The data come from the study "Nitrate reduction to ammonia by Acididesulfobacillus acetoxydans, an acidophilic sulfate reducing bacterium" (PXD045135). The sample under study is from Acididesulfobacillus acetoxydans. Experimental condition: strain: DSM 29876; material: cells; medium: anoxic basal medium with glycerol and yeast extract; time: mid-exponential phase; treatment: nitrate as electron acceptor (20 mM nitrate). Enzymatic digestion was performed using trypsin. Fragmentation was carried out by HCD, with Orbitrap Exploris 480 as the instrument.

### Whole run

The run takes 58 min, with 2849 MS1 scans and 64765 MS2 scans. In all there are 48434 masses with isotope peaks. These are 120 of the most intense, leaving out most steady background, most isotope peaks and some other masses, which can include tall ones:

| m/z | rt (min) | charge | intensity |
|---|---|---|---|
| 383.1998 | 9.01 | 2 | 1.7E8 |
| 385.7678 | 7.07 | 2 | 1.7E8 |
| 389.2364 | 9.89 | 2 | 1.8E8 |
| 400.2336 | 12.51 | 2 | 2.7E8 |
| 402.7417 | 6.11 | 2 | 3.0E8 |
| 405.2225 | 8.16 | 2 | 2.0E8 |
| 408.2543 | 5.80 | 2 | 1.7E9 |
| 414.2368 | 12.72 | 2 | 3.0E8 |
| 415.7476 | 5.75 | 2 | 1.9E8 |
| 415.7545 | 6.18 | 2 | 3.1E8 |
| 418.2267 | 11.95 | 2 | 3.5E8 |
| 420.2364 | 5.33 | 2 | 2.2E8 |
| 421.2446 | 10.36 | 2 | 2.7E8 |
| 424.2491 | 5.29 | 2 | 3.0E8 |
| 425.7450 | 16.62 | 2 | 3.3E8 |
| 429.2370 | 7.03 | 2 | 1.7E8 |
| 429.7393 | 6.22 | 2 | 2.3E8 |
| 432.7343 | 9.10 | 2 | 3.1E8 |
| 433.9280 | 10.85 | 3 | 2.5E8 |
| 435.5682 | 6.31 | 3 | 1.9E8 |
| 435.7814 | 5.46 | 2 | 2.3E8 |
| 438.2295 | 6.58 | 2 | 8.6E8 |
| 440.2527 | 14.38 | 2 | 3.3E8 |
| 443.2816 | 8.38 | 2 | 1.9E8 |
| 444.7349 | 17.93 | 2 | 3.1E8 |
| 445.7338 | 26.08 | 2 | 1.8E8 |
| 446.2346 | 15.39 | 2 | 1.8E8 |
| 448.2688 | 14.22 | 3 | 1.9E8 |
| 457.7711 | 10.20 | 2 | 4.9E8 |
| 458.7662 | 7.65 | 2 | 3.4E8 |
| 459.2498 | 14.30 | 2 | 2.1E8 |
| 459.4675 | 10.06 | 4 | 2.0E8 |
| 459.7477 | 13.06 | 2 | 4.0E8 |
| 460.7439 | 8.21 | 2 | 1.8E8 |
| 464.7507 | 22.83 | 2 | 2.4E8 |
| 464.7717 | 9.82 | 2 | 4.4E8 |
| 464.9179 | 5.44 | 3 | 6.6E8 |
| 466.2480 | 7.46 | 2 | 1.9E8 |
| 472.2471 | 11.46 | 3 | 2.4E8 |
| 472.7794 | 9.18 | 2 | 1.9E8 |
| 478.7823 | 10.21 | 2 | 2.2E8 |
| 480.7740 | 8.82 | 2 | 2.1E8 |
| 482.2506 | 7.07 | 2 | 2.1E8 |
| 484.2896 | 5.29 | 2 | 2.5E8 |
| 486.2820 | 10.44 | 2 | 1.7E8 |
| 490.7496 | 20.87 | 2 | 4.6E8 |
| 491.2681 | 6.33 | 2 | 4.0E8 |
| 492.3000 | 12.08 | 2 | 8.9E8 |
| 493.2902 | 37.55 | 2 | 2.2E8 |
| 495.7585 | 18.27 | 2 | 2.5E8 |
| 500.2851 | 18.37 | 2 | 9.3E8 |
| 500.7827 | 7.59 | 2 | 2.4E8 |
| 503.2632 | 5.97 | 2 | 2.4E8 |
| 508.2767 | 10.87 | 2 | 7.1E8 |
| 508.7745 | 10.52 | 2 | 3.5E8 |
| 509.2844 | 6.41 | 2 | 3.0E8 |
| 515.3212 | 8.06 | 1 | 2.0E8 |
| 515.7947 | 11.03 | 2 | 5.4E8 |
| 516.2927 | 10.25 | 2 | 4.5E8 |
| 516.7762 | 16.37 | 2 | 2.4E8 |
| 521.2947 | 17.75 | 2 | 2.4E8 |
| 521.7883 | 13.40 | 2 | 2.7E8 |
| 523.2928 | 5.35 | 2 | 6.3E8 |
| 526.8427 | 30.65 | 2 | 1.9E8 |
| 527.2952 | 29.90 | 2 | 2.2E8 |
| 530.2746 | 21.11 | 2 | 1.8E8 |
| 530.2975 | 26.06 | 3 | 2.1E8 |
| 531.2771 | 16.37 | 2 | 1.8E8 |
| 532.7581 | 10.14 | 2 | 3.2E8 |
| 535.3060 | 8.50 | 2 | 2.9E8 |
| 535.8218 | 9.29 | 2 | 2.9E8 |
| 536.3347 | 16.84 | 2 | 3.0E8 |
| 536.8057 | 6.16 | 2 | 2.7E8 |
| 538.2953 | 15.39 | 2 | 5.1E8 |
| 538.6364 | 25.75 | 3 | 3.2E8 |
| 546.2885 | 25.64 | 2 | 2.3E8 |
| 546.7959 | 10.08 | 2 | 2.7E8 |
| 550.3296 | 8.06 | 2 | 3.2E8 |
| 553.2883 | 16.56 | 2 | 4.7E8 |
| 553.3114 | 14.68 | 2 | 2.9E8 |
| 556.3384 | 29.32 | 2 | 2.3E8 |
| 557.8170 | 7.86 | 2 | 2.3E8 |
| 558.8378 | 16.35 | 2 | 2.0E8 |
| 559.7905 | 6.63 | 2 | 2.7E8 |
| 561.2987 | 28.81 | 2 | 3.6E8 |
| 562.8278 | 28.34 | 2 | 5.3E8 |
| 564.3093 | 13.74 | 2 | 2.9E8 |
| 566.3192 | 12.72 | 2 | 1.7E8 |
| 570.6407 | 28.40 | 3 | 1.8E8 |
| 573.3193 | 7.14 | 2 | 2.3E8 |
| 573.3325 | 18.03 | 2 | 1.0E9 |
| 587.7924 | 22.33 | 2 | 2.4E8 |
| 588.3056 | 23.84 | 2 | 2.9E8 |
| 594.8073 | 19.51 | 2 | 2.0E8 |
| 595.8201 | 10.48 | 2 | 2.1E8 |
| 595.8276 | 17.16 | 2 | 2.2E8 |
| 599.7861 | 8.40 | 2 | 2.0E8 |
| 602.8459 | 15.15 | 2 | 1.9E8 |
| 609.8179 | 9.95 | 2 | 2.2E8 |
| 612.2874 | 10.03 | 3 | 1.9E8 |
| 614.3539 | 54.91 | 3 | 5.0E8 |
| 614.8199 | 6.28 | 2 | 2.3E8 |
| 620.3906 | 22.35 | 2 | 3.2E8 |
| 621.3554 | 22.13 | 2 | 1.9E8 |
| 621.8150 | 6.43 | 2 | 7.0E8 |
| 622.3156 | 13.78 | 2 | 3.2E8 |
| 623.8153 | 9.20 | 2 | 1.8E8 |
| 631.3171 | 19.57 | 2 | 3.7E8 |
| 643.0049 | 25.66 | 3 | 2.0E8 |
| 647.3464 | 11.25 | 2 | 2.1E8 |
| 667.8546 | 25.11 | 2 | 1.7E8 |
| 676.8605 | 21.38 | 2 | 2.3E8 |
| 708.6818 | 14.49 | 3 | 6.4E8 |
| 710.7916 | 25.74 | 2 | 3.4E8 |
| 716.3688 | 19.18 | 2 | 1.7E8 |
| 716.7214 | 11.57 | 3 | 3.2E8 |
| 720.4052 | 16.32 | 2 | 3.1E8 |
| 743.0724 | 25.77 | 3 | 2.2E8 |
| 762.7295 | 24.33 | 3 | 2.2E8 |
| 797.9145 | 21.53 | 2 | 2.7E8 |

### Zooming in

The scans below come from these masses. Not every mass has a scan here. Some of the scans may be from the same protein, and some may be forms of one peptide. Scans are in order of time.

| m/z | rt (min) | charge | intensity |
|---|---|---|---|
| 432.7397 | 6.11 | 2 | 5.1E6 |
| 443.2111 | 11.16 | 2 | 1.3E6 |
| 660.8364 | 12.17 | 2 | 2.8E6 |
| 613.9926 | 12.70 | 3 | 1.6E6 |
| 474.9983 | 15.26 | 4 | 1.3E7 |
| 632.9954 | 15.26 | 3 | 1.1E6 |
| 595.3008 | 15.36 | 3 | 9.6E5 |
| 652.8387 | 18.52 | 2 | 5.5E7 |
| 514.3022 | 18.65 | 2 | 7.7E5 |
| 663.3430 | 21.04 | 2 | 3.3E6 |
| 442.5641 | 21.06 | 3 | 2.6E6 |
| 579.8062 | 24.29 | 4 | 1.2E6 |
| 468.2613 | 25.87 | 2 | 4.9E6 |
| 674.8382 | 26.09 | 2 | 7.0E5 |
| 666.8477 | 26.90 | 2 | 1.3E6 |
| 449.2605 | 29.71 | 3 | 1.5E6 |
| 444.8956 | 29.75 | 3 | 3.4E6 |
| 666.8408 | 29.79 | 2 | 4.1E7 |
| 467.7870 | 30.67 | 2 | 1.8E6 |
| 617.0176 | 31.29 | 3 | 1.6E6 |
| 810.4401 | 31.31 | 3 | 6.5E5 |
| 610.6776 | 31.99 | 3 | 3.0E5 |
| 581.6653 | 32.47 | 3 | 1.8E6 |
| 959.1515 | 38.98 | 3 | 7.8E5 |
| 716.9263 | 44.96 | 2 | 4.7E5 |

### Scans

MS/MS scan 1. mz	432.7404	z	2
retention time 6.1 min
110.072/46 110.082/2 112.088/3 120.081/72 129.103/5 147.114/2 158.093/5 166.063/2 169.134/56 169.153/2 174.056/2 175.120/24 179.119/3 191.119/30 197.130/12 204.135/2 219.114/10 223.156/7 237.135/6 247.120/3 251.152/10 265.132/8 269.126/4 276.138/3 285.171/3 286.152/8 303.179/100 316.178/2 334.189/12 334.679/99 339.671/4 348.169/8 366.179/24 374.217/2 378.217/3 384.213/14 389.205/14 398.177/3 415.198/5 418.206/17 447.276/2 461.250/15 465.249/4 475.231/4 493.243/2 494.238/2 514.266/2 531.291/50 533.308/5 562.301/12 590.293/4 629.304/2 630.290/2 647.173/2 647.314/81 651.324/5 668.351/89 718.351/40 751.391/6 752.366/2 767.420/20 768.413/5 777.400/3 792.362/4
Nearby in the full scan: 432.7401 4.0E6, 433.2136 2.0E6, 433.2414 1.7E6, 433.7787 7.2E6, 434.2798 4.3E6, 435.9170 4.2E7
Matched peaks:
- y1 +R, 175.120
- y2 +Q, 303.179
- y3 +D, 418.206
- y4 +L, 531.291
- y5 +H, 668.351
- y5 2+, 334.679
- y6 +V, 767.420
- y6 2+, 384.213
- b2 +PV, 197.130
- b3 +H, 334.189
- b4 +L, 447.276
- b5 +D, 562.301
- y1-NH3, 158.093
- y2-H2O, 285.171
- y2-NH3, 286.152
- y4-NH3, 514.266
- y5-NH3, 651.324
- b2-H2O, 179.119
- b3-H2O, 316.178
- a2, 169.134
- int. HL-CO, 223.156
- int. VH, 237.135
- int. HL, 251.152
- int. HLD, 366.179
- int. VHLD, 465.249
- int. HLDQ, 494.238
- imm. H, 110.072
- imm. R-NH3, 112.088
First choice: PVHLDQR (prob. 99%)

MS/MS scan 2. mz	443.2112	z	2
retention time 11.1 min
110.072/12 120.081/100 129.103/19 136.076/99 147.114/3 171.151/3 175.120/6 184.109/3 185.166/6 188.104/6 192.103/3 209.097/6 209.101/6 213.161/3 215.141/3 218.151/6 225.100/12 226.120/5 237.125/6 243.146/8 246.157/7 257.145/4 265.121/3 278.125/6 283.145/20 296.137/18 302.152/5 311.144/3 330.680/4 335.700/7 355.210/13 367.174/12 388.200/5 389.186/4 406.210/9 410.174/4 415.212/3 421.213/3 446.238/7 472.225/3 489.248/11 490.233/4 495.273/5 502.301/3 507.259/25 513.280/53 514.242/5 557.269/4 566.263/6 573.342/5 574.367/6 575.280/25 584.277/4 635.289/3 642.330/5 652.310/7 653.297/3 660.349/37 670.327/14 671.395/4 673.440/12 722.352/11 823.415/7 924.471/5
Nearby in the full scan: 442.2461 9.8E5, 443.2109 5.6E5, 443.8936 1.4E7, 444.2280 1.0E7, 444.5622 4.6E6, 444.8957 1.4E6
Matched peaks:
- y1 +R, 175.120
- y2 +A, 246.157
- y4 +AE, 446.238
- y5 +E, 575.280
- y6 +F, 722.352
- b2 +YF, 311.144
- y5-H2O, 557.269
- a2, 283.145
- imm. F, 120.081
- imm. Y, 136.076
First choice: YFEAEAR (prob. 99%)
Probable second peptide in the scan: NKYTYFASHAK (3+, m/z 443.89): y1 147.114, y2 218.151, b2 243.146, y3 355.210, b3 406.210, b4 507.259, y5 513.280, y6 660.349, b5 670.327, y7 823.415

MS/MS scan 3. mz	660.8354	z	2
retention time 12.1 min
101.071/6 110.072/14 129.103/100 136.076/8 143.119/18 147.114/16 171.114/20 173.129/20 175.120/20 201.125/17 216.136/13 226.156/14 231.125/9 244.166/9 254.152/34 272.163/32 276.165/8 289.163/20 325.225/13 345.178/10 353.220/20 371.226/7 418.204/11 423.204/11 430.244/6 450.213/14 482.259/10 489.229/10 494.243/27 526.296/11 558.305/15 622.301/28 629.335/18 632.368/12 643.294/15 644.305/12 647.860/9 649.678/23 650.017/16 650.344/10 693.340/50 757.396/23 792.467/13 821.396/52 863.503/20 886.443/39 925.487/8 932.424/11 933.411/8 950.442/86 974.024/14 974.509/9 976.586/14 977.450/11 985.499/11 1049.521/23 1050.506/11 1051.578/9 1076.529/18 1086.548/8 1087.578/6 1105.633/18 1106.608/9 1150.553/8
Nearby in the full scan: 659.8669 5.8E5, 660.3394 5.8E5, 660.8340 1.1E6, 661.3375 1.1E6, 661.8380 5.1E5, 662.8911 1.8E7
Matched peaks:
- y1 +R, 175.120
- y2 +T, 276.165
- y3 +M(+15.99), 423.204
- y4 +A, 494.243
- y5 +Q, 622.301
- y6 +A, 693.340
- y7 +Q, 821.396
- y8 +E, 950.442
- y9 +V, 1049.521
- y10 +T, 1150.553
- b2 +GL, 171.114
- b3 +T, 272.163
- b4 +V, 371.226
- y4-CH4SO, 430.244
- y5-CH4SO, 558.305
- y7-CH4SO, 757.396
- y8-CH4SO, 886.443
- y8-H2O, 932.424
- y8-NH3, 933.411
- b3-H2O, 254.152
- b4-H2O, 353.220
- b5-H2O, 482.259
- a2, 143.119
- a3, 244.166
- int. TV-CO, 173.129
- int. TV, 201.125
- imm. Q, 101.071
First choice: GLTVEQAQAM(+15.99)TR (prob. 99%)
Probable second peptide in the scan: SKELAGKEALFK (2+, m/z 660.88): y1 147.114, b2 216.136, b3 345.178, y7 792.467, y8 863.503, y9 976.586, y10 1105.633

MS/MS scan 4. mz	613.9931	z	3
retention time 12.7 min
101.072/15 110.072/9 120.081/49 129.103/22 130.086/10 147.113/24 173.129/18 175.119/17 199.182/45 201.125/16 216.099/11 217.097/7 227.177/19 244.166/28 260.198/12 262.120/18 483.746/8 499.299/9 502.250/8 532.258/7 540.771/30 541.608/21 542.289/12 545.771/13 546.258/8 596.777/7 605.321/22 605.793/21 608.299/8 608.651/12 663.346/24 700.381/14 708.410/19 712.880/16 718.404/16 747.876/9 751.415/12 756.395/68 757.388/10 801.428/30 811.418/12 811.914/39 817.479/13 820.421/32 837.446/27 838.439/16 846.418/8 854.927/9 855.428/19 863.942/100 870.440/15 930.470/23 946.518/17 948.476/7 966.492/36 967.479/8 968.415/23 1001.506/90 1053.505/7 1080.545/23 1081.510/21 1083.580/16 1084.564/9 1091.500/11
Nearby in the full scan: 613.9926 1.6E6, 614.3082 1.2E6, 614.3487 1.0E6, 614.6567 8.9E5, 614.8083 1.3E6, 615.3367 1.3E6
Matched peaks:
- y1 +R, 175.119
- y5, 605.321
- y6 +L, 718.404
- y7 +V, 817.479
- y8 +E, 946.518
- y9 +H, 1083.580
- y9 2+, 542.289
- y11 2+ +NQ, 663.346
- y12 2+ +V, 712.880
- y13 2+ +S, 756.395
- y14 2+ +Q, 820.421
- y15 2+ +S, 863.942
- b2 +IS, 201.125
- b7, 757.388
- y13-NH3 2+, 747.876
- y14-H2O 2+, 811.418
- y14-NH3 2+, 811.914
- y15-NH3 2+, 855.428
- a2, 173.129
- imm. Q, 101.072
- imm. H, 110.072
First choice: ISQSVNQHEVLNMGKR (prob. 99%)
Probable second peptide in the scan: FNEEYRELK (2+, m/z 614.31): y1 147.113, y2 260.198, b2 262.120, y5 708.410, y6 837.446, y7 966.492, b7 968.415, y8 1080.545

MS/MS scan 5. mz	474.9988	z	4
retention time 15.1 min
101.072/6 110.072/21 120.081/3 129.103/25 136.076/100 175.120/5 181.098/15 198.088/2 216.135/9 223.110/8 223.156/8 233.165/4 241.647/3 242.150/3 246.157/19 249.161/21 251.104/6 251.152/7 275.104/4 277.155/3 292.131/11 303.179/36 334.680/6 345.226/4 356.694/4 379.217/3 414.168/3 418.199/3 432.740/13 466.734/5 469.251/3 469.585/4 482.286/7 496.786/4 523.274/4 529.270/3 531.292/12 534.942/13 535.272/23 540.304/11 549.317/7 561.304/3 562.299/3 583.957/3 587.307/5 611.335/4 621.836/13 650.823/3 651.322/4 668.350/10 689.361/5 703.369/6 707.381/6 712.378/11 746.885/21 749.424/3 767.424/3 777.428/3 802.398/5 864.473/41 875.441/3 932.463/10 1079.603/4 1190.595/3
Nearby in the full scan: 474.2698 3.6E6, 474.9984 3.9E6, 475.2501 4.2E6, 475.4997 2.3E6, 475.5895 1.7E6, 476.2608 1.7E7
Compared with scan 1, this peptide measures about 1032.50 Da heavier. Shared peaks include scan 1's y1, y2, y4, y5, y5 2+ and y6.
Matched peaks:
- y1 +R, 175.120
- y2 +Q, 303.179
- y4 +LD, 531.292
- y5 +H, 668.350
- y5 2+, 334.680
- y6 +V, 767.424
- y7 +P, 864.473
- y7 2+, 432.740
- y8 2+ +K, 496.786
- y9 +S, 1079.603
- y9 2+, 540.304
- y10 2+ +Y, 621.836
- y11 2+ +Y, 703.369
- y11 3+, 469.251
- y12 2+ +S, 746.885
- b2 +IY, 277.155
- y5-NH3, 651.322
- y13-NH3 2+, 802.398
- a2, 249.161
- int. SK, 216.135
- int. SY-CO, 223.110
- int. SY, 251.104
- int. YQ, 292.131
- int. SYY, 414.168
- int. PVHLD, 562.299
- imm. Q, 101.072
- imm. H, 110.072
- imm. Y, 136.076
- y11 3+ isotope, 469.585
First choice: IYQSYYSKPVHLDQR (prob. 99%)
Probable second peptide in the scan: HLGAIGYTEHGLR (3+, m/z 475.25): b2 251.152, y3 345.226, y4 482.286, b6 549.317, b7 712.378, y7 875.441, y8 932.463

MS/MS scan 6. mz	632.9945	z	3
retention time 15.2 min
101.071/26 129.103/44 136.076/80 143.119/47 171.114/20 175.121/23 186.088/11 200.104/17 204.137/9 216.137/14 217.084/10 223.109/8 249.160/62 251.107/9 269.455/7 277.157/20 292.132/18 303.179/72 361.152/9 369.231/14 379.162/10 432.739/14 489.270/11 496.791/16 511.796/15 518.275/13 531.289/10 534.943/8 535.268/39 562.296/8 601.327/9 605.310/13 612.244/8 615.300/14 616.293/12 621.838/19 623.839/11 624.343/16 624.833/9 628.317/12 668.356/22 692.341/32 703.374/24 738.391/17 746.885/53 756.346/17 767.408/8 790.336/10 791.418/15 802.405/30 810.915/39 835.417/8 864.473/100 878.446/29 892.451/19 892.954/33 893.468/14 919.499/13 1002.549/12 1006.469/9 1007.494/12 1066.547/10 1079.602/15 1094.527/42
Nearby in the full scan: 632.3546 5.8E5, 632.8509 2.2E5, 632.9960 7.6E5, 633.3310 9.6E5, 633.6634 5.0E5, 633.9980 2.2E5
Same neutral mass as scan 5, in a different charge state and at about the same time. Recurring here: that scan's y6, y7, y7 2+, y8 2+, y9, y10 2+, y11 2+ and y12 2+.
Matched peaks:
- y1 +R, 175.121
- y2 +Q, 303.179
- y4 +LD, 531.289
- y5 +H, 668.356
- y6 +V, 767.408
- y7 +P, 864.473
- y7 2+, 432.739
- y8 2+ +K, 496.791
- y9 +S, 1079.602
- y10 2+ +Y, 621.838
- y11 2+ +Y, 703.374
- y12 2+ +S, 746.885
- y13 2+ +Q, 810.915
- y14 2+ +Y, 892.451
- b2 +IY, 277.157
- y13-NH3 2+, 802.405
- a2, 249.160
- int. SK, 216.137
- int. YQ, 292.132
- int. YQS-H2O, 361.152
- int. YQS, 379.162
- imm. Q, 101.071
- imm. Y, 136.076
- y14 2+ isotope, 892.954
First choice: IYQSYYSKPVHLDQR (prob. 99%)
Probable second peptide in the scan: AVSESVSSWQGK (2+, m/z 632.82): b2 171.114, y2 204.137, y4 518.275, y5 605.310, y6 692.341, y8 878.446

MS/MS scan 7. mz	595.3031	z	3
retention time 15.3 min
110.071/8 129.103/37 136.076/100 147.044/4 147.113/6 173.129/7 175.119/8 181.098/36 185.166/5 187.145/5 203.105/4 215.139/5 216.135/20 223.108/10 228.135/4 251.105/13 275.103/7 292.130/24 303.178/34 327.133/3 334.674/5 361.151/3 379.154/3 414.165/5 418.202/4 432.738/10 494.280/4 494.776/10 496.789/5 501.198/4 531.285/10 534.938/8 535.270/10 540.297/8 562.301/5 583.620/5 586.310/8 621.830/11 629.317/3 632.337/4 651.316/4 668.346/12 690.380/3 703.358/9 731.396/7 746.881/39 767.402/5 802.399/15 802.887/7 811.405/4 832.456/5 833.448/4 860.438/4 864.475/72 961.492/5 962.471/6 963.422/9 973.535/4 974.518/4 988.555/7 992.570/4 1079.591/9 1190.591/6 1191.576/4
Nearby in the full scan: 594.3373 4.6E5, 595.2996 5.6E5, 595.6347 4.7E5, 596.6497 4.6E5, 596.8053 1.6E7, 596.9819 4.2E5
Against scan 6, this peptide measures about 113.07 Da lighter. The peaks in common include scan 6's y6, y7, y7 2+, y8 2+, y9, y10 2+, y11 2+ and y12 2+.
Matched peaks:
- y1 +R, 175.119
- y2 +Q, 303.178
- y3 +D, 418.202
- y4 +L, 531.285
- y5 +H, 668.346
- y5 2+, 334.674
- y6 +V, 767.402
- y7 +P, 864.475
- y7 2+, 432.738
- y8 +K, 992.570
- y8 2+, 496.789
- y9 +S, 1079.591
- y9 2+, 540.297
- y10 2+ +Y, 621.830
- y11 2+ +Y, 703.358
- y12 2+ +S, 746.881
- b2 +YQ, 292.130
- b3 +S, 379.154
- y5-NH3, 651.316
- y13-NH3 2+, 802.399
- b2-NH3, 275.103
- b3-H2O, 361.151
- int. SK, 216.135
- int. YY, 327.133
- int. SYY, 414.165
- int. SYYS, 501.198
- imm. H, 110.071
- imm. Y, 136.076
First choice: YQSYYSKPVHLDQR (prob. 99%)

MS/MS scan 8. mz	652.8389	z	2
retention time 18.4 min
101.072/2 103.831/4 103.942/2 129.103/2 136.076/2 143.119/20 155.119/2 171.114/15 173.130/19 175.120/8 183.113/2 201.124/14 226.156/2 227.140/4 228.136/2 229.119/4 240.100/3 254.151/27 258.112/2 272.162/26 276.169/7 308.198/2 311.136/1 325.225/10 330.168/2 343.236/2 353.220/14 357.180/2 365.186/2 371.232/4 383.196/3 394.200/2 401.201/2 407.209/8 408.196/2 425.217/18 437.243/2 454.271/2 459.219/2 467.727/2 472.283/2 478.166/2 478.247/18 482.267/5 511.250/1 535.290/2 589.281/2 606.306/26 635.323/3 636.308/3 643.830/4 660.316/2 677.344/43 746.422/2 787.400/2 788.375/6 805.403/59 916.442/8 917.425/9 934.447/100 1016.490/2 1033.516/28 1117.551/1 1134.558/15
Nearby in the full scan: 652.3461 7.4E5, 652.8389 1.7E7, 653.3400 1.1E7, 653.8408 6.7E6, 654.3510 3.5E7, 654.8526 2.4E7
Against scan 3, this peptide measures about 15.99 Da lighter. The peaks in common include scan 3's b2, b3, b4, y1 and y2. Shifted by that mass: scan 3's y3 to 407.209, y4 to 478.247, y5 to 606.306, y6 to 677.344, y7 to 805.403.
Matched peaks:
- y1 +R, 175.120
- y2 +T, 276.169
- y3 +M, 407.209
- y4 +A, 478.247
- y5 +Q, 606.306
- y6 +A, 677.344
- y7 +Q, 805.403
- y8 +E, 934.447
- y8 2+, 467.727
- y9 +V, 1033.516
- y10 +T, 1134.558
- b2 +GL, 171.114
- b3 +T, 272.162
- b4 +V, 371.232
- y5-NH3, 589.281
- y6-NH3, 660.316
- y6-H2O 2+, 330.168
- y7-H2O, 787.400
- y7-NH3, 788.375
- y7-H2O 2+, 394.200
- y8-H2O, 916.442
- y8-NH3, 917.425
- y8-NH3 2+, 459.219
- y9-NH3, 1016.490
- b3-H2O, 254.151
- b4-H2O, 353.220
- b5-H2O, 482.267
- a2, 143.119
- a4, 343.236
- prec-H2O 2+, 643.830
- int. TV-CO, 173.130
- int. TV-H2O, 183.113
- int. TV, 201.124
- int. VE, 229.119
- int. EQ-H2O, 240.100
- int. EQ, 258.112
- int. VEQ, 357.180
- imm. Q, 101.072
First choice: GLTVEQAQAMTR (prob. 99%)

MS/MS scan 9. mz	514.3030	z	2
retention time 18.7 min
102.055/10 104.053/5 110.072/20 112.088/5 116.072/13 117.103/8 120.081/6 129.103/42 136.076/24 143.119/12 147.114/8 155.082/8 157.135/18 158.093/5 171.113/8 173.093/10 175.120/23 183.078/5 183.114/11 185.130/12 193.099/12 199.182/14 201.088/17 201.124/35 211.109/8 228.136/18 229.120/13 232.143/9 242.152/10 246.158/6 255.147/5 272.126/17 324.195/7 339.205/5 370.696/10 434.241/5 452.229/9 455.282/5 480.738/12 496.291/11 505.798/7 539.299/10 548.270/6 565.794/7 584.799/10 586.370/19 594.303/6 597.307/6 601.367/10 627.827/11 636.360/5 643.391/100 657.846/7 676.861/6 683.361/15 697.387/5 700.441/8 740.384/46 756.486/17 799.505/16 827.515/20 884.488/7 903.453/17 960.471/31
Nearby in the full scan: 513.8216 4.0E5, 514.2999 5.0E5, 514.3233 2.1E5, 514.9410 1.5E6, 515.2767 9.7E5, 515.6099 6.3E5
Matched peaks:
- y1 +R, 175.120
- y6, 586.370
- y7 +G, 643.391
- y9 +AL, 827.515
- b2 +EA, 201.088
- b3 +A, 272.126
- y1-NH3, 158.093
- b2-H2O, 183.078
- a1, 102.055
- a2, 173.093
- int. GAV, 228.136
- int. ALG, 242.152
- imm. R-NH3, 112.088
First choice: EAALGAGAVLR (prob. 99%)
Probable second peptide in the scan: EVLAGLGYGGSGHVAR (3+, m/z 514.94): b2 229.120, y2 246.158, y7 683.361, y8 740.384, y9 903.453, y10 960.471

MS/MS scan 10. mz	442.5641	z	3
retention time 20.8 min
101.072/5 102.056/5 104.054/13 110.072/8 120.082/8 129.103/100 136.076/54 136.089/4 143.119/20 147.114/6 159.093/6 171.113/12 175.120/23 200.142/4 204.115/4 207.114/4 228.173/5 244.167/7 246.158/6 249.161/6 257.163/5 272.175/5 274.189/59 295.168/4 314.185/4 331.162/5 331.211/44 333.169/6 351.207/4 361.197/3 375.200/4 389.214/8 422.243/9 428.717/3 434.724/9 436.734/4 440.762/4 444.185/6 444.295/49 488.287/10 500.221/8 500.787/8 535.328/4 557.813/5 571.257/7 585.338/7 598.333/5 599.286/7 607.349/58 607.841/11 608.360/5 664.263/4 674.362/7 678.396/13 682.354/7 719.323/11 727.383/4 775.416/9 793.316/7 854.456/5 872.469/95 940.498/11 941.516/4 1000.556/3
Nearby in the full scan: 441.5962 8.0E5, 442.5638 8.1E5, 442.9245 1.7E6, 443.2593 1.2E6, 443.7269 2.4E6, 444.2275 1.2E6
Matched peaks:
- y1 +R, 175.120
- y2 +V, 274.189
- y3 +G, 331.211
- y4 +I, 444.295
- y6 +AY, 678.396
- b6, 719.323
- y2-NH3, 257.163
- y3-NH3, 314.185
- a3, 361.197
- imm. Q, 101.072
- imm. E, 102.056
- imm. M, 104.054
- imm. Y, 136.076
First choice: MKEMQAYIGVR (prob. 98%)
Probable second peptide in the scan: IGGVKPTWVDVR (3+, m/z 442.92): b2 171.113, y3 389.214, y4 488.287, y5 674.362, y6 775.416, y7 872.469, y8 1000.556

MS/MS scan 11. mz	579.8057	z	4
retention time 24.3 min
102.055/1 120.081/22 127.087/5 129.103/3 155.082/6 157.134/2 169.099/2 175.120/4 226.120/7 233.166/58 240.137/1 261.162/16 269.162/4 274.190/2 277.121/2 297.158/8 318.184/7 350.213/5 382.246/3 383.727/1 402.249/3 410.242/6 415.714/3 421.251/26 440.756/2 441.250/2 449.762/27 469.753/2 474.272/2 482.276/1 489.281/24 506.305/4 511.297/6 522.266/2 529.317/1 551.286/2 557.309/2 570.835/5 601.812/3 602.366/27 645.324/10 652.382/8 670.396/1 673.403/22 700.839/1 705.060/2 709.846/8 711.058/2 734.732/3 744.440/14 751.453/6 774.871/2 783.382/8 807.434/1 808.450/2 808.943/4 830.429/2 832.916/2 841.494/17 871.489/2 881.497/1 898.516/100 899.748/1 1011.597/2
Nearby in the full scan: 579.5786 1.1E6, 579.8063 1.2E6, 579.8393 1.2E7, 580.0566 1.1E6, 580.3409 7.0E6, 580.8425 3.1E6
Matched peaks:
- y1 +R, 175.120
- y6 2+, 383.727
- y8 2+ +GD, 469.753
- y9 2+ +Y, 551.286
- y10 2+ +T, 601.812
- y11 2+ +S, 645.324
- y12 2+ +E, 709.846
- y13 2+ +F, 783.382
- y14 2+ +V, 832.916
- b4, 482.276
- b6 +VA, 652.382
- b7 +V, 751.453
- b8 +F, 898.516
- b8 2+, 449.762
- y12-H2O 2+, 700.839
- y13-NH3 2+, 774.871
- b2-NH3 2+, 127.087
- b6-NH3 2+, 318.184
- b8-NH3, 881.497
- b8-H2O 2+, 440.756
- b8-NH3 2+, 441.250
- int. FE, 277.121
- imm. E, 102.055
- imm. F, 120.081
First choice: LRPDVAVFESTYGDRLHANR (prob. 99%)
Probable second peptide in the scan: FIGPAAISQVR (2+, m/z 579.84): b2 261.162, y2 274.190, y3 402.249, y4 489.281, b6 557.309, y5 602.366, b7 670.396, y6 673.403, y7 744.440, y8 841.494, y10 1011.597

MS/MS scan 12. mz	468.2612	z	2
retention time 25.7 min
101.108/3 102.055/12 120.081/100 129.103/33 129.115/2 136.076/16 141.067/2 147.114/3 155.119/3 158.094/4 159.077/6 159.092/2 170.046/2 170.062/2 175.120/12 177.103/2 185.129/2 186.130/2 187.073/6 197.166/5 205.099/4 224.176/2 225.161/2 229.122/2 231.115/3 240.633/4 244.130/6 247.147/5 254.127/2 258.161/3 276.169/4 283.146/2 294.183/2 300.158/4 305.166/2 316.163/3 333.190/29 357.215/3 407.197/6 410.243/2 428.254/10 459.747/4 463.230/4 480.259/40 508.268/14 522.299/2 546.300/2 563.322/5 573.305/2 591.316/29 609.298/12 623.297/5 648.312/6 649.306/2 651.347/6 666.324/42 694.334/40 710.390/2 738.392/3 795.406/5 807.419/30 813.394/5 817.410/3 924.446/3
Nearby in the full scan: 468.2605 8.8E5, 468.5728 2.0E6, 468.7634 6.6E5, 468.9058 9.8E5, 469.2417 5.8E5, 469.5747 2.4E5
Matched peaks:
- y1 +R, 175.120
- y3 +WF, 508.268
- y4 +D, 623.297
- y5 +A, 694.334
- y6 +L, 807.419
- b4, 428.254
- y1-NH3, 158.094
- y2-NH3, 305.166
- b2-H2O, 224.176
- b2-NH3, 225.161
- b4-H2O, 410.243
- a1, 101.108
- prec-NH3 2+, 459.747
- int. LAD, 300.158
- imm. F, 120.081
- imm. R, 129.115
- imm. W, 159.092
First choice: KLADWFR (prob. 99%)
Probable second peptide in the scan: KDLAYFGEFGTR (3+, m/z 468.57): b2 244.130, y2 276.169, y3 333.190, b3 357.215, y4 480.259, b5 591.316, y5 609.298, y6 666.324, b7 795.406, y7 813.394, b8 924.446

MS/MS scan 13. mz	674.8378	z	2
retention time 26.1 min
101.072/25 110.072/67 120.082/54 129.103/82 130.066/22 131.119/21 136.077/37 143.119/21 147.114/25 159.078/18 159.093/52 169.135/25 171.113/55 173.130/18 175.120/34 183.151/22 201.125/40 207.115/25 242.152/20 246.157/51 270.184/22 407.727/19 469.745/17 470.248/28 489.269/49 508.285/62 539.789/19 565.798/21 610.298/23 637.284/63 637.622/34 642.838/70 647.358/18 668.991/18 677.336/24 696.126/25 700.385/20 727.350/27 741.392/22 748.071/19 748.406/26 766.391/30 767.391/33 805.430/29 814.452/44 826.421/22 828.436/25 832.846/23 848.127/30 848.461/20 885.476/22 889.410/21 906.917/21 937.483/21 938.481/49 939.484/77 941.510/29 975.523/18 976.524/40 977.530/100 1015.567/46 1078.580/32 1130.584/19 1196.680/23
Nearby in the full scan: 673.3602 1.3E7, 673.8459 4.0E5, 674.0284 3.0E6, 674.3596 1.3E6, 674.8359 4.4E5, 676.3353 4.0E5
Matched peaks:
- y1 +R, 175.120
- y5, 677.336
- y6 +K, 805.430
- y8 +PL, 1015.567
- y8 2+, 508.285
- y9 +D, 1130.584
- y9 2+, 565.798
- prec-CH4SO 2+, 642.838
First choice: AM(+15.99)DPLKELMER (prob. 90%)
Probable second peptide in the scan: VAVTPLGVSSGFGR (2+, m/z 673.88): b2 171.113, b3 270.184, y6 610.298, y8 766.391, y10 976.524

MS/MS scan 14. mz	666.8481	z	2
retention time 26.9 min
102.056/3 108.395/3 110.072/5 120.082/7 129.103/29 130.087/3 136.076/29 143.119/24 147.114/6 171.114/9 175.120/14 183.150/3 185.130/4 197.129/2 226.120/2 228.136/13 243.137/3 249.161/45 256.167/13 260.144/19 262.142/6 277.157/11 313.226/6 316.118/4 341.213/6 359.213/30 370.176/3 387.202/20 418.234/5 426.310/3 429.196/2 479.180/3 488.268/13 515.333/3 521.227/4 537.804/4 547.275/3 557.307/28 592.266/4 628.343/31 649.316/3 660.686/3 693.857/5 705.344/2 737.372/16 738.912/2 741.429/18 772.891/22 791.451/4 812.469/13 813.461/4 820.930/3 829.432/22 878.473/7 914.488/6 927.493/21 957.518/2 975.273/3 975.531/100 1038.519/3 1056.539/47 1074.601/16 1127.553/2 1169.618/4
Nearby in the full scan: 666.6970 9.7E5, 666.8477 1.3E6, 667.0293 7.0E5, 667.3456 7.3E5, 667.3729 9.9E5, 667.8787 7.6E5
Matched peaks:
- y1 +R, 175.120
- y3 +PD, 387.202
- y5 +GI, 557.307
- y6 +A, 628.343
- y7 +L, 741.429
- y8 +A, 812.469
- y9 +D, 927.493
- y10 +E, 1056.539
- y11 +I, 1169.618
- b2 +YI, 277.157
- b4 +ED, 521.227
- b5 +A, 592.266
- b6 +L, 705.344
- y3-NH3, 370.176
- y10-H2O, 1038.519
- a2, 249.161
- int. ALA, 256.167
- int. EDA, 316.118
- imm. E, 102.056
- imm. Y, 136.076
First choice: YIEDALAGIPDR (prob. 99%)
Probable second peptide in the scan: MKVPSFELQVR (2+, m/z 667.37): b2 260.144, b3 359.213, y4 515.333, y7 878.473, y8 975.531, y9 1074.601

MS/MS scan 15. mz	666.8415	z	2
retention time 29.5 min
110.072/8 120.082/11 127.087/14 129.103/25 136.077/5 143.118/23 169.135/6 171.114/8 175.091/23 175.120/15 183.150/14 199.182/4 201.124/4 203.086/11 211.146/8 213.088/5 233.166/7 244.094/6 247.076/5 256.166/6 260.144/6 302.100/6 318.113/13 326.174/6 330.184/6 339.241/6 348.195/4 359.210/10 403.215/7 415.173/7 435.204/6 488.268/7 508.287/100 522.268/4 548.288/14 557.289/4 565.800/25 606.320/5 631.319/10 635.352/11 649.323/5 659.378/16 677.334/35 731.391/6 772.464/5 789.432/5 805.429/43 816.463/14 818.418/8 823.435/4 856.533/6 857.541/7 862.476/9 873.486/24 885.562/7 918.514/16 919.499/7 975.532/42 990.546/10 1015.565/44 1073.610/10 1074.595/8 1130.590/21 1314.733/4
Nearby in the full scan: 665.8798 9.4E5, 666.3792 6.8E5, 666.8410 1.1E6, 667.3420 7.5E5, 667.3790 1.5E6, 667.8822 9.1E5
Relative to scan 13, the neutral mass is about 15.99 Da lighter. Shared peaks include scan 13's y1, y5, y6, y8, y8 2+, y9 and y9 2+.
Matched peaks:
- y1 +R, 175.120
- y3 +ME, 435.204
- y4 +L, 548.288
- y5 +E, 677.334
- y6 +K, 805.429
- y6 2+, 403.215
- y7 +L, 918.514
- y8 +P, 1015.565
- y8 2+, 508.287
- y9 +D, 1130.590
- y9 2+, 565.800
- y10 2+ +M, 631.319
- b2 +AM, 203.086
- b3 +D, 318.113
- y9-NH3 2+, 557.289
- a2, 175.091
- int. PL-CO, 183.150
- int. PL, 211.146
- int. DP, 213.088
- int. MD, 247.076
- int. DPL, 326.174
- int. PLK, 339.241
First choice: AMDPLKELMER (prob. 99%)
Probable second peptide in the scan: LFSIGPITSATAR (2+, m/z 667.38): b3 348.195, y6 606.320, y8 816.463, y9 873.486

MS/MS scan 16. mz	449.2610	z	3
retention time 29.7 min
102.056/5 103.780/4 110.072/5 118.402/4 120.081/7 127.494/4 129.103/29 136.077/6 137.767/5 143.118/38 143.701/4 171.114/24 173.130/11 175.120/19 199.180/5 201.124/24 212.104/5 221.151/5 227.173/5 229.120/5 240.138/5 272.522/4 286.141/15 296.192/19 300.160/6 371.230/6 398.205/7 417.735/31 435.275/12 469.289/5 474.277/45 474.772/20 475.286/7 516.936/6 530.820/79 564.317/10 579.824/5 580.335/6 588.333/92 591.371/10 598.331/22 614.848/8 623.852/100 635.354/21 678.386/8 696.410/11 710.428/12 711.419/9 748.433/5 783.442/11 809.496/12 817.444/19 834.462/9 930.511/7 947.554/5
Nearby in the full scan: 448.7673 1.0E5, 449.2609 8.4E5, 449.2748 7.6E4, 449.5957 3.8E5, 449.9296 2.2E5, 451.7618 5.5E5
Matched peaks:
- y1 +R, 175.120
- y4 +FLR, 591.371
- y4 2+, 296.192
- y7 +GAD, 834.462
- y7 2+, 417.735
- y8 +L, 947.554
- y8 2+, 474.277
- y9 2+ +L, 530.820
- y10 2+ +D, 588.333
- y11 2+ +A, 623.852
- b2 +VA, 171.114
- b3 +D, 286.141
- y7-NH3, 817.444
- y10-NH3 2+, 579.824
- y11-H2O 2+, 614.848
- a2, 143.118
- int. DL-CO, 201.124
- int. DL, 229.120
- imm. F, 120.081
First choice: VADLLGADFLRR (prob. 99%)

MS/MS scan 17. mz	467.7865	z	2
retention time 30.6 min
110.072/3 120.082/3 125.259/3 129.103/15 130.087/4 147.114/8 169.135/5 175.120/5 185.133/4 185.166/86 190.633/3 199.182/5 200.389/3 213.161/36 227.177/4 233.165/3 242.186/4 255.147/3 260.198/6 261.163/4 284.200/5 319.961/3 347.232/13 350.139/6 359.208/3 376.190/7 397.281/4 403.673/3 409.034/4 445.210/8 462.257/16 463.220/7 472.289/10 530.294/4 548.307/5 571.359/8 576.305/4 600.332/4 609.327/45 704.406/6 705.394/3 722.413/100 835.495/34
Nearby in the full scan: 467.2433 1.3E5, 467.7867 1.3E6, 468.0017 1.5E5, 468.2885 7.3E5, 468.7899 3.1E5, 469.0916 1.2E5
Matched peaks:
- y1 +K, 147.114
- y2 +L, 260.198
- y3 +S, 347.232
- y4 +D, 462.257
- y5 +F, 609.327
- y6 +L, 722.413
- y7 +L, 835.495
- b2 +VL, 213.161
- y1-H2O, 129.103
- y1-NH3, 130.087
- y2-H2O, 242.186
- y6-H2O, 704.406
- y6-NH3, 705.394
- a2, 185.166
- int. LL-CO, 199.182
- int. LL, 227.177
- int. LF-CO, 233.165
- int. LF, 261.163
- int. FDS, 350.139
- int. LFD, 376.190
- int. LFDS, 463.220
- imm. F, 120.082
First choice: VLLFDSLK (prob. 99%)

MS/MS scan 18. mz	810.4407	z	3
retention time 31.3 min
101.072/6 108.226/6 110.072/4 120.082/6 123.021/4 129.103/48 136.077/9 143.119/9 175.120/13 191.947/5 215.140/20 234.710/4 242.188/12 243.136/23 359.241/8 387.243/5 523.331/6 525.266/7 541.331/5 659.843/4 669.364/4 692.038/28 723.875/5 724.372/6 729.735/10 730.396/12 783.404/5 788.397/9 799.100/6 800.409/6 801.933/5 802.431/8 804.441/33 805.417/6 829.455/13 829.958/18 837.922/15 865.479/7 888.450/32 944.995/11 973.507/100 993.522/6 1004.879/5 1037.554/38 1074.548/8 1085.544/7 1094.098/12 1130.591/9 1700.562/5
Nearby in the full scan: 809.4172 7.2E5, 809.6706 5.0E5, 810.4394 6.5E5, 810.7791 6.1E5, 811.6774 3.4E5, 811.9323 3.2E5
Matched peaks:
- y1 +R, 175.120
- y3 +LA, 359.241
- y11 2+, 659.843
- y12 2+ +Q, 723.875
- y13 2+ +E, 788.397
- y14 2+ +V, 837.922
- y15 2+ +T, 888.450
- y16 2+ +L, 944.995
- y17 2+ +G, 973.507
- y18 2+ +K, 1037.554
- y18 3+, 692.038
- y19 2+ +L, 1094.098
- y19 3+, 729.735
- b2 +EI, 243.136
- b5-H2O, 523.331
- a2, 215.140
- prec-H2O 3+, 804.441
- int. LK, 242.188
- imm. Q, 101.072
- y12 2+ isotope, 724.372
First choice: EILKGLTVEQAQAMTRWDLAR (prob. 99%)

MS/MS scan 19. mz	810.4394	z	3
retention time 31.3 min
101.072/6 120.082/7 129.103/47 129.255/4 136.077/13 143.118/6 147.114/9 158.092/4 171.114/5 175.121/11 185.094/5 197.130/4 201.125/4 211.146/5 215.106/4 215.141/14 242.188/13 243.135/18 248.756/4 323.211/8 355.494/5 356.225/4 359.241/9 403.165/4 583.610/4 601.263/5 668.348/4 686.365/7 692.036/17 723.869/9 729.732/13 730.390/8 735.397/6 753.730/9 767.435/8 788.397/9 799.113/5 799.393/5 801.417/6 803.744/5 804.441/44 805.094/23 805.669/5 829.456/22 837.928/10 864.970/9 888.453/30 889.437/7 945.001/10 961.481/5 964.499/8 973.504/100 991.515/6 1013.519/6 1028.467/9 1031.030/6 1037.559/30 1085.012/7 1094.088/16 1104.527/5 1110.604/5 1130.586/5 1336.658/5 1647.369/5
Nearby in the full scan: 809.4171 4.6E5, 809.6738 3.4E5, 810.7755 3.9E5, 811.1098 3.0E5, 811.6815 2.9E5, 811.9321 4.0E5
The same precursor as scan 18 and at about the same time. Shared peaks include scan 18's y14 2+, y15 2+, y16 2+, y17 2+, y18 2+, y18 3+, y19 2+ and y19 3+.
Matched peaks:
- y1 +R, 175.121
- y3 +LA, 359.241
- y12 2+, 723.869
- y13 2+ +E, 788.397
- y14 2+ +V, 837.928
- y15 2+ +T, 888.453
- y16 2+ +L, 945.001
- y17 2+ +G, 973.504
- y18 2+ +K, 1037.559
- y18 3+, 692.036
- y19 2+ +L, 1094.088
- y19 3+, 729.732
- b2 +EI, 243.135
- b3 +L, 356.225
- y1-NH3, 158.092
- y17-H2O 2+, 964.499
- a2, 215.141
- prec-H2O 3+, 804.441
- int. GL-CO, 143.118
- int. GL, 171.114
- int. TV, 201.125
- int. LK, 242.188
- imm. Q, 101.072
First choice: EILKGLTVEQAQAMTRWDLAR (prob. 99%)

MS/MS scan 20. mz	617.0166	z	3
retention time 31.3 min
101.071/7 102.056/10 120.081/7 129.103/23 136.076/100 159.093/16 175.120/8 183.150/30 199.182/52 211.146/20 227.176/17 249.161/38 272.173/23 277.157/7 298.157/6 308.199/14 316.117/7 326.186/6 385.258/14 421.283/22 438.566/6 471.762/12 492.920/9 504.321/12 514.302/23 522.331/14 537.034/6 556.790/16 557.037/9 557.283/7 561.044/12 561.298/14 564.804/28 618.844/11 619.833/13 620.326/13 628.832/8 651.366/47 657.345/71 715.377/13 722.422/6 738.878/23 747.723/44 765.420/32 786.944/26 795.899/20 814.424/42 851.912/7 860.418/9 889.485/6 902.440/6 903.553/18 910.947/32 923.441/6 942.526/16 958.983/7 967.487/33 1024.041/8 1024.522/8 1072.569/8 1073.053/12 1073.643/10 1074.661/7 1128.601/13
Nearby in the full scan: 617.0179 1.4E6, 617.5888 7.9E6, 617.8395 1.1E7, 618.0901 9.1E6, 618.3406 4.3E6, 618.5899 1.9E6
Compared with scan 14, this peptide measures about 516.35 Da heavier. Shared peaks include that scan's b2. Moved by the same mass: scan 14's y3 to 903.553 (y7 here), y5 to 1073.643 (y9 here).
Matched peaks:
- y7, 903.553
- y9 +GI, 1073.643
- y13 2+, 722.422
- y14 2+ +E, 786.944
- b2 +YI, 277.157
- y1-H2O, 129.103
- a2, 249.161
- imm. E, 102.056
- imm. F, 120.081
- imm. Y, 136.076
First choice: YIEDALAGIPDRIFKK (prob. 90%)
Probable second peptide in the scan: LLPPIITENYGQWKYHEIPR (4+, m/z 617.59): y1 175.120, b2 227.176, y2 272.173, y3 385.258, b4 421.283, y4 514.302, y6 814.424, y7 942.526, y8 1128.601

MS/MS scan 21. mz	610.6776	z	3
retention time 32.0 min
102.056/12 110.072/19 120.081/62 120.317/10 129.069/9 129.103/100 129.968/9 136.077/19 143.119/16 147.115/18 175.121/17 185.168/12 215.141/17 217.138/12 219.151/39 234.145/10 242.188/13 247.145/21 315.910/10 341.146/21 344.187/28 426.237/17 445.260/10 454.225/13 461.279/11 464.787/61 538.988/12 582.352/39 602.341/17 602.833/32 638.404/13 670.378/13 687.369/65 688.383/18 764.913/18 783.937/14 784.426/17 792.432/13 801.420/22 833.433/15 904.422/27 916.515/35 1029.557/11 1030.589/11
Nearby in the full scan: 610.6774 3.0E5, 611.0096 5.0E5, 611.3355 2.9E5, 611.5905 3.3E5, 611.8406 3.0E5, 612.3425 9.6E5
Matched peaks:
- y2 +KS, 234.145
- y4 +NL, 461.279
- y6 +PE, 687.369
- y6 2+, 344.187
- y7 +N, 801.420
- y14 2+, 792.432
- b2 +FV, 247.145
- b8, 916.515
- y14-NH3 2+, 783.937
- a2, 219.151
- int. NPE, 341.146
- imm. E, 102.056
- imm. F, 120.081
First choice: FVLKELEGLNPENLKS (prob. 90%)

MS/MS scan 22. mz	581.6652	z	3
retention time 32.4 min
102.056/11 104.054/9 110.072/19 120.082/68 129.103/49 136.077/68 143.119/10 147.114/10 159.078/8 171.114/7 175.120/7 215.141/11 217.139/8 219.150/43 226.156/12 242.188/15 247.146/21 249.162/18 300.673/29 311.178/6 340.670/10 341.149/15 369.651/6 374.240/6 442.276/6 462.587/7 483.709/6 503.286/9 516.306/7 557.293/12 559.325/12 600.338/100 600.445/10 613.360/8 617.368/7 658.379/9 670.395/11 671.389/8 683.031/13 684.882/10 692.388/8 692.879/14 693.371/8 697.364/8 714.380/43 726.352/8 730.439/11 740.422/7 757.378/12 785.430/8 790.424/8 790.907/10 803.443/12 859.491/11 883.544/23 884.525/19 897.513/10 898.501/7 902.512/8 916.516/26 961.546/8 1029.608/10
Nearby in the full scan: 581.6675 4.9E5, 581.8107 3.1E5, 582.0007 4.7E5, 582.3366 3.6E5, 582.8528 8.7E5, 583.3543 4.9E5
Compared with scan 21, the neutral mass is about 87.04 Da lighter. Recurring here: scan 21's b2 and b8. Moved by the same mass, divided by the ion's charge: that scan's y4 to 374.240 (y3 here), y6 to 600.338 (y5 here), y6 2+ to 300.673 (y5 2+ here), y7 to 714.380 (y6 here).
Matched peaks:
- y1 +K, 147.114
- y3 +NL, 374.240
- y4 +E, 503.286
- y5 +P, 600.338
- y5 2+, 300.673
- y6 +N, 714.380
- y12 2+, 692.388
- b2 +FV, 247.146
- b5 +LKE, 617.368
- b6 +L, 730.439
- b7 +E, 859.491
- b8 +G, 916.516
- b9 +L, 1029.608
- y1-H2O, 129.103
- y2-H2O, 242.188
- y6-NH3, 697.364
- b8-H2O, 898.501
- b14-NH3 2+, 790.424
- a2, 219.150
- int. GL-CO, 143.119
- int. GL, 171.114
- int. NPE, 341.149
- imm. E, 102.056
- imm. F, 120.082
First choice: FVLKELEGLNPENLK (prob. 99%)

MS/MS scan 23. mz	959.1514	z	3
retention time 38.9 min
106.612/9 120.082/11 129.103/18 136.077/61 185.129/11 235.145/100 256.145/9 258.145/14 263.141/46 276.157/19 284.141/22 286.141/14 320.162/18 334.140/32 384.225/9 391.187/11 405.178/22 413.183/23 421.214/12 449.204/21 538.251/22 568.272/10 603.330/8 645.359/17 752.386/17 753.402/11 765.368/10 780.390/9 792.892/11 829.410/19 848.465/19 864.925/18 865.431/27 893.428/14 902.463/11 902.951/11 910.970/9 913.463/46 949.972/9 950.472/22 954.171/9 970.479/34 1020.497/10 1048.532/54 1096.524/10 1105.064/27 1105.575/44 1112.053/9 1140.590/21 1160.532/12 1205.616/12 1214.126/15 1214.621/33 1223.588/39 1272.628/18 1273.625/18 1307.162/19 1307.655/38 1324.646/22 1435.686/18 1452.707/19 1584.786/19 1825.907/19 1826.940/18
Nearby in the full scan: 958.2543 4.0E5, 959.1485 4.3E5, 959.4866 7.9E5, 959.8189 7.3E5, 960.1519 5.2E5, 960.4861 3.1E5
Matched peaks:
- y2 +EK, 276.157
- y3 +D, 391.187
- y4 +F, 538.251
- y6 +TL, 752.386
- y10, 1223.588
- y11 +T, 1324.646
- y12 +Q, 1452.707
- y14 2+ +YI, 864.925
- y15 +P, 1825.907
- y15 2+, 913.463
- y16 2+ +N, 970.479
- y18 2+ +GV, 1048.532
- y19 2+ +L, 1105.064
- y20 2+ +A, 1140.590
- y21 2+ +F, 1214.126
- y23 2+ +GE, 1307.162
- b2 +YV, 263.141
- b3 +G, 320.162
- b4 +E, 449.204
- b7 +FAL, 780.390
- y1-H2O, 129.103
- y2-H2O, 258.145
- y12-NH3, 1435.686
- y21-NH3 2+, 1205.616
- a2, 235.145
- int. AL, 185.129
- int. VGE, 286.141
- int. GEF, 334.140
- int. LGVN, 384.225
- int. GEFA, 405.178
- imm. F, 120.082
- imm. Y, 136.077
- y14 2+ isotope, 865.431
- y19 2+ isotope, 1105.575
- y21 2+ isotope, 1214.621
- y23 2+ isotope, 1307.655
First choice: YVGEFALGVNPYIQTPMKDTLFDEK (prob. 99%)

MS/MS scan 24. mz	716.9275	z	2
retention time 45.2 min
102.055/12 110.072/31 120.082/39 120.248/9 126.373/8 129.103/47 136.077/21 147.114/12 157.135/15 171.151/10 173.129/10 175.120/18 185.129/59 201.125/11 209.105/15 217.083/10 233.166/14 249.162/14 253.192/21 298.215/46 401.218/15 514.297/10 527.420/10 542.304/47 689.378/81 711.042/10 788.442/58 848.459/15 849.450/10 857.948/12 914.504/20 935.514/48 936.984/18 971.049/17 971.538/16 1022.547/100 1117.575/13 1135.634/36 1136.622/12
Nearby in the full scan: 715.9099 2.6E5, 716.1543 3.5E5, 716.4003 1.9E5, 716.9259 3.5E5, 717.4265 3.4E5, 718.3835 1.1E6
Matched peaks:
- y1 +R, 175.120
- y5, 542.304
- y6 +F, 689.378
- y7 +V, 788.442
- y8 +F, 935.514
- y9 +S, 1022.547
- y10 +L, 1135.634
- b2 +IA, 185.129
- b3 +L, 298.215
- a2, 157.135
- int. LS-CO, 173.129
- int. LS, 201.125
- imm. F, 120.082
First choice: IALLSFVFPAQAR (prob. 99%)

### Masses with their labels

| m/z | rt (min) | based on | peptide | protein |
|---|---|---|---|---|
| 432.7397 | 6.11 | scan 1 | PVHLDQR | Peptidase M29 aminopeptidase II (A0A8S0W925) |
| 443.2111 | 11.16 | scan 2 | YFEAEAR | Integrator complex subunit 11 (A0A8S0XZ37) |
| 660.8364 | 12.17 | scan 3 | GLTVEQAQAM(+15.99)TR | Peptidase M29 aminopeptidase II (A0A8S0W925) |
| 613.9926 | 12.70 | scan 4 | ISQSVNQHEVLNMGKR | Integrator complex subunit 11 (A0A8S0XZ37) |
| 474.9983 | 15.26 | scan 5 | IYQSYYSKPVHLDQR | Peptidase M29 aminopeptidase II (A0A8S0W925) |
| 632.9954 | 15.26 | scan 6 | IYQSYYSKPVHLDQR | Peptidase M29 aminopeptidase II (A0A8S0W925) |
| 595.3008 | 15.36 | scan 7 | YQSYYSKPVHLDQR | Peptidase M29 aminopeptidase II (A0A8S0W925) |
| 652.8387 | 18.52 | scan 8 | GLTVEQAQAMTR | Peptidase M29 aminopeptidase II (A0A8S0W925) |
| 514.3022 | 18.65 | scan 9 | EAALGAGAVLR | Protein MutL (A0A8S0W6W6) |
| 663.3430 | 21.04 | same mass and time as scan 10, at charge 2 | MKEMQAYIGVR | Peptidase M29 aminopeptidase II (A0A8S0W925) |
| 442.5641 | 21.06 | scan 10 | MKEMQAYIGVR | Peptidase M29 aminopeptidase II (A0A8S0W925) |
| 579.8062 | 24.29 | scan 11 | LRPDVAVFESTYGDRLHANR | Integrator complex subunit 11 (A0A8S0XZ37) |
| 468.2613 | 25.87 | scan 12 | KLADWFR | Protein MutL (A0A8S0W6W6) |
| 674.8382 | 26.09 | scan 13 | AM(+15.99)DPLKELMER | Peptidase M29 aminopeptidase II (A0A8S0W925) |
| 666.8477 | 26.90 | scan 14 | YIEDALAGIPDR | Integrator complex subunit 11 (A0A8S0XZ37) |
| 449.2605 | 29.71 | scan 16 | VADLLGADFLRR | Protein MutL (A0A8S0W6W6) |
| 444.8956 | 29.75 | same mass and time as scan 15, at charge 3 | AMDPLKELMER | Peptidase M29 aminopeptidase II (A0A8S0W925) |
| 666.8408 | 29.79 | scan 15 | AMDPLKELMER | Peptidase M29 aminopeptidase II (A0A8S0W925) |
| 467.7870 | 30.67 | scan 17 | VLLFDSLK | Integrator complex subunit 11 (A0A8S0XZ37) |
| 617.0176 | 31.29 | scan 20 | YIEDALAGIPDRIFKK | Integrator complex subunit 11 (A0A8S0XZ37) |
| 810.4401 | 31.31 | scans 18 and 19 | EILKGLTVEQAQAMTRWDLAR | Peptidase M29 aminopeptidase II (A0A8S0W925) |
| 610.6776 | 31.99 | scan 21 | FVLKELEGLNPENLKS | Peptidase M29 aminopeptidase II (A0A8S0W925) |
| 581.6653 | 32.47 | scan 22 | FVLKELEGLNPENLK | Peptidase M29 aminopeptidase II (A0A8S0W925) |
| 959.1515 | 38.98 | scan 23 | YVGEFALGVNPYIQTPMKDTLFDEK | Peptidase M29 aminopeptidase II (A0A8S0W925) |
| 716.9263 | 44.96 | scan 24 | IALLSFVFPAQAR | Integrator complex subunit 11 (A0A8S0XZ37) |

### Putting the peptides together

- Scans 1, 3, 5, 6, 7, 8, 10, 13, 15, 18, 19, 21, 22 and 23: 10 peptides of Peptidase M29 aminopeptidase II (DEACI_1959, A0A8S0W925). These scans cover residues 64-95, 113-127, 172-182, 279-303 and 357-372 of its 372 residues.
- Scans 2, 4, 11, 14, 17, 20 and 24: 7 peptides of Integrator complex subunit 11 (DEACI_2884, A0A8S0XZ37). These scans cover residues 90-97, 184-203, 524-530, 582-594, 709-724 and 765-780 of its 833 residues.
- Scans 9, 12 and 16: 3 peptides of Protein MutL (DEACI_0851, A0A8S0W6W6). These scans cover residues 102-112, 155-161 and 310-321 of its 456 residues.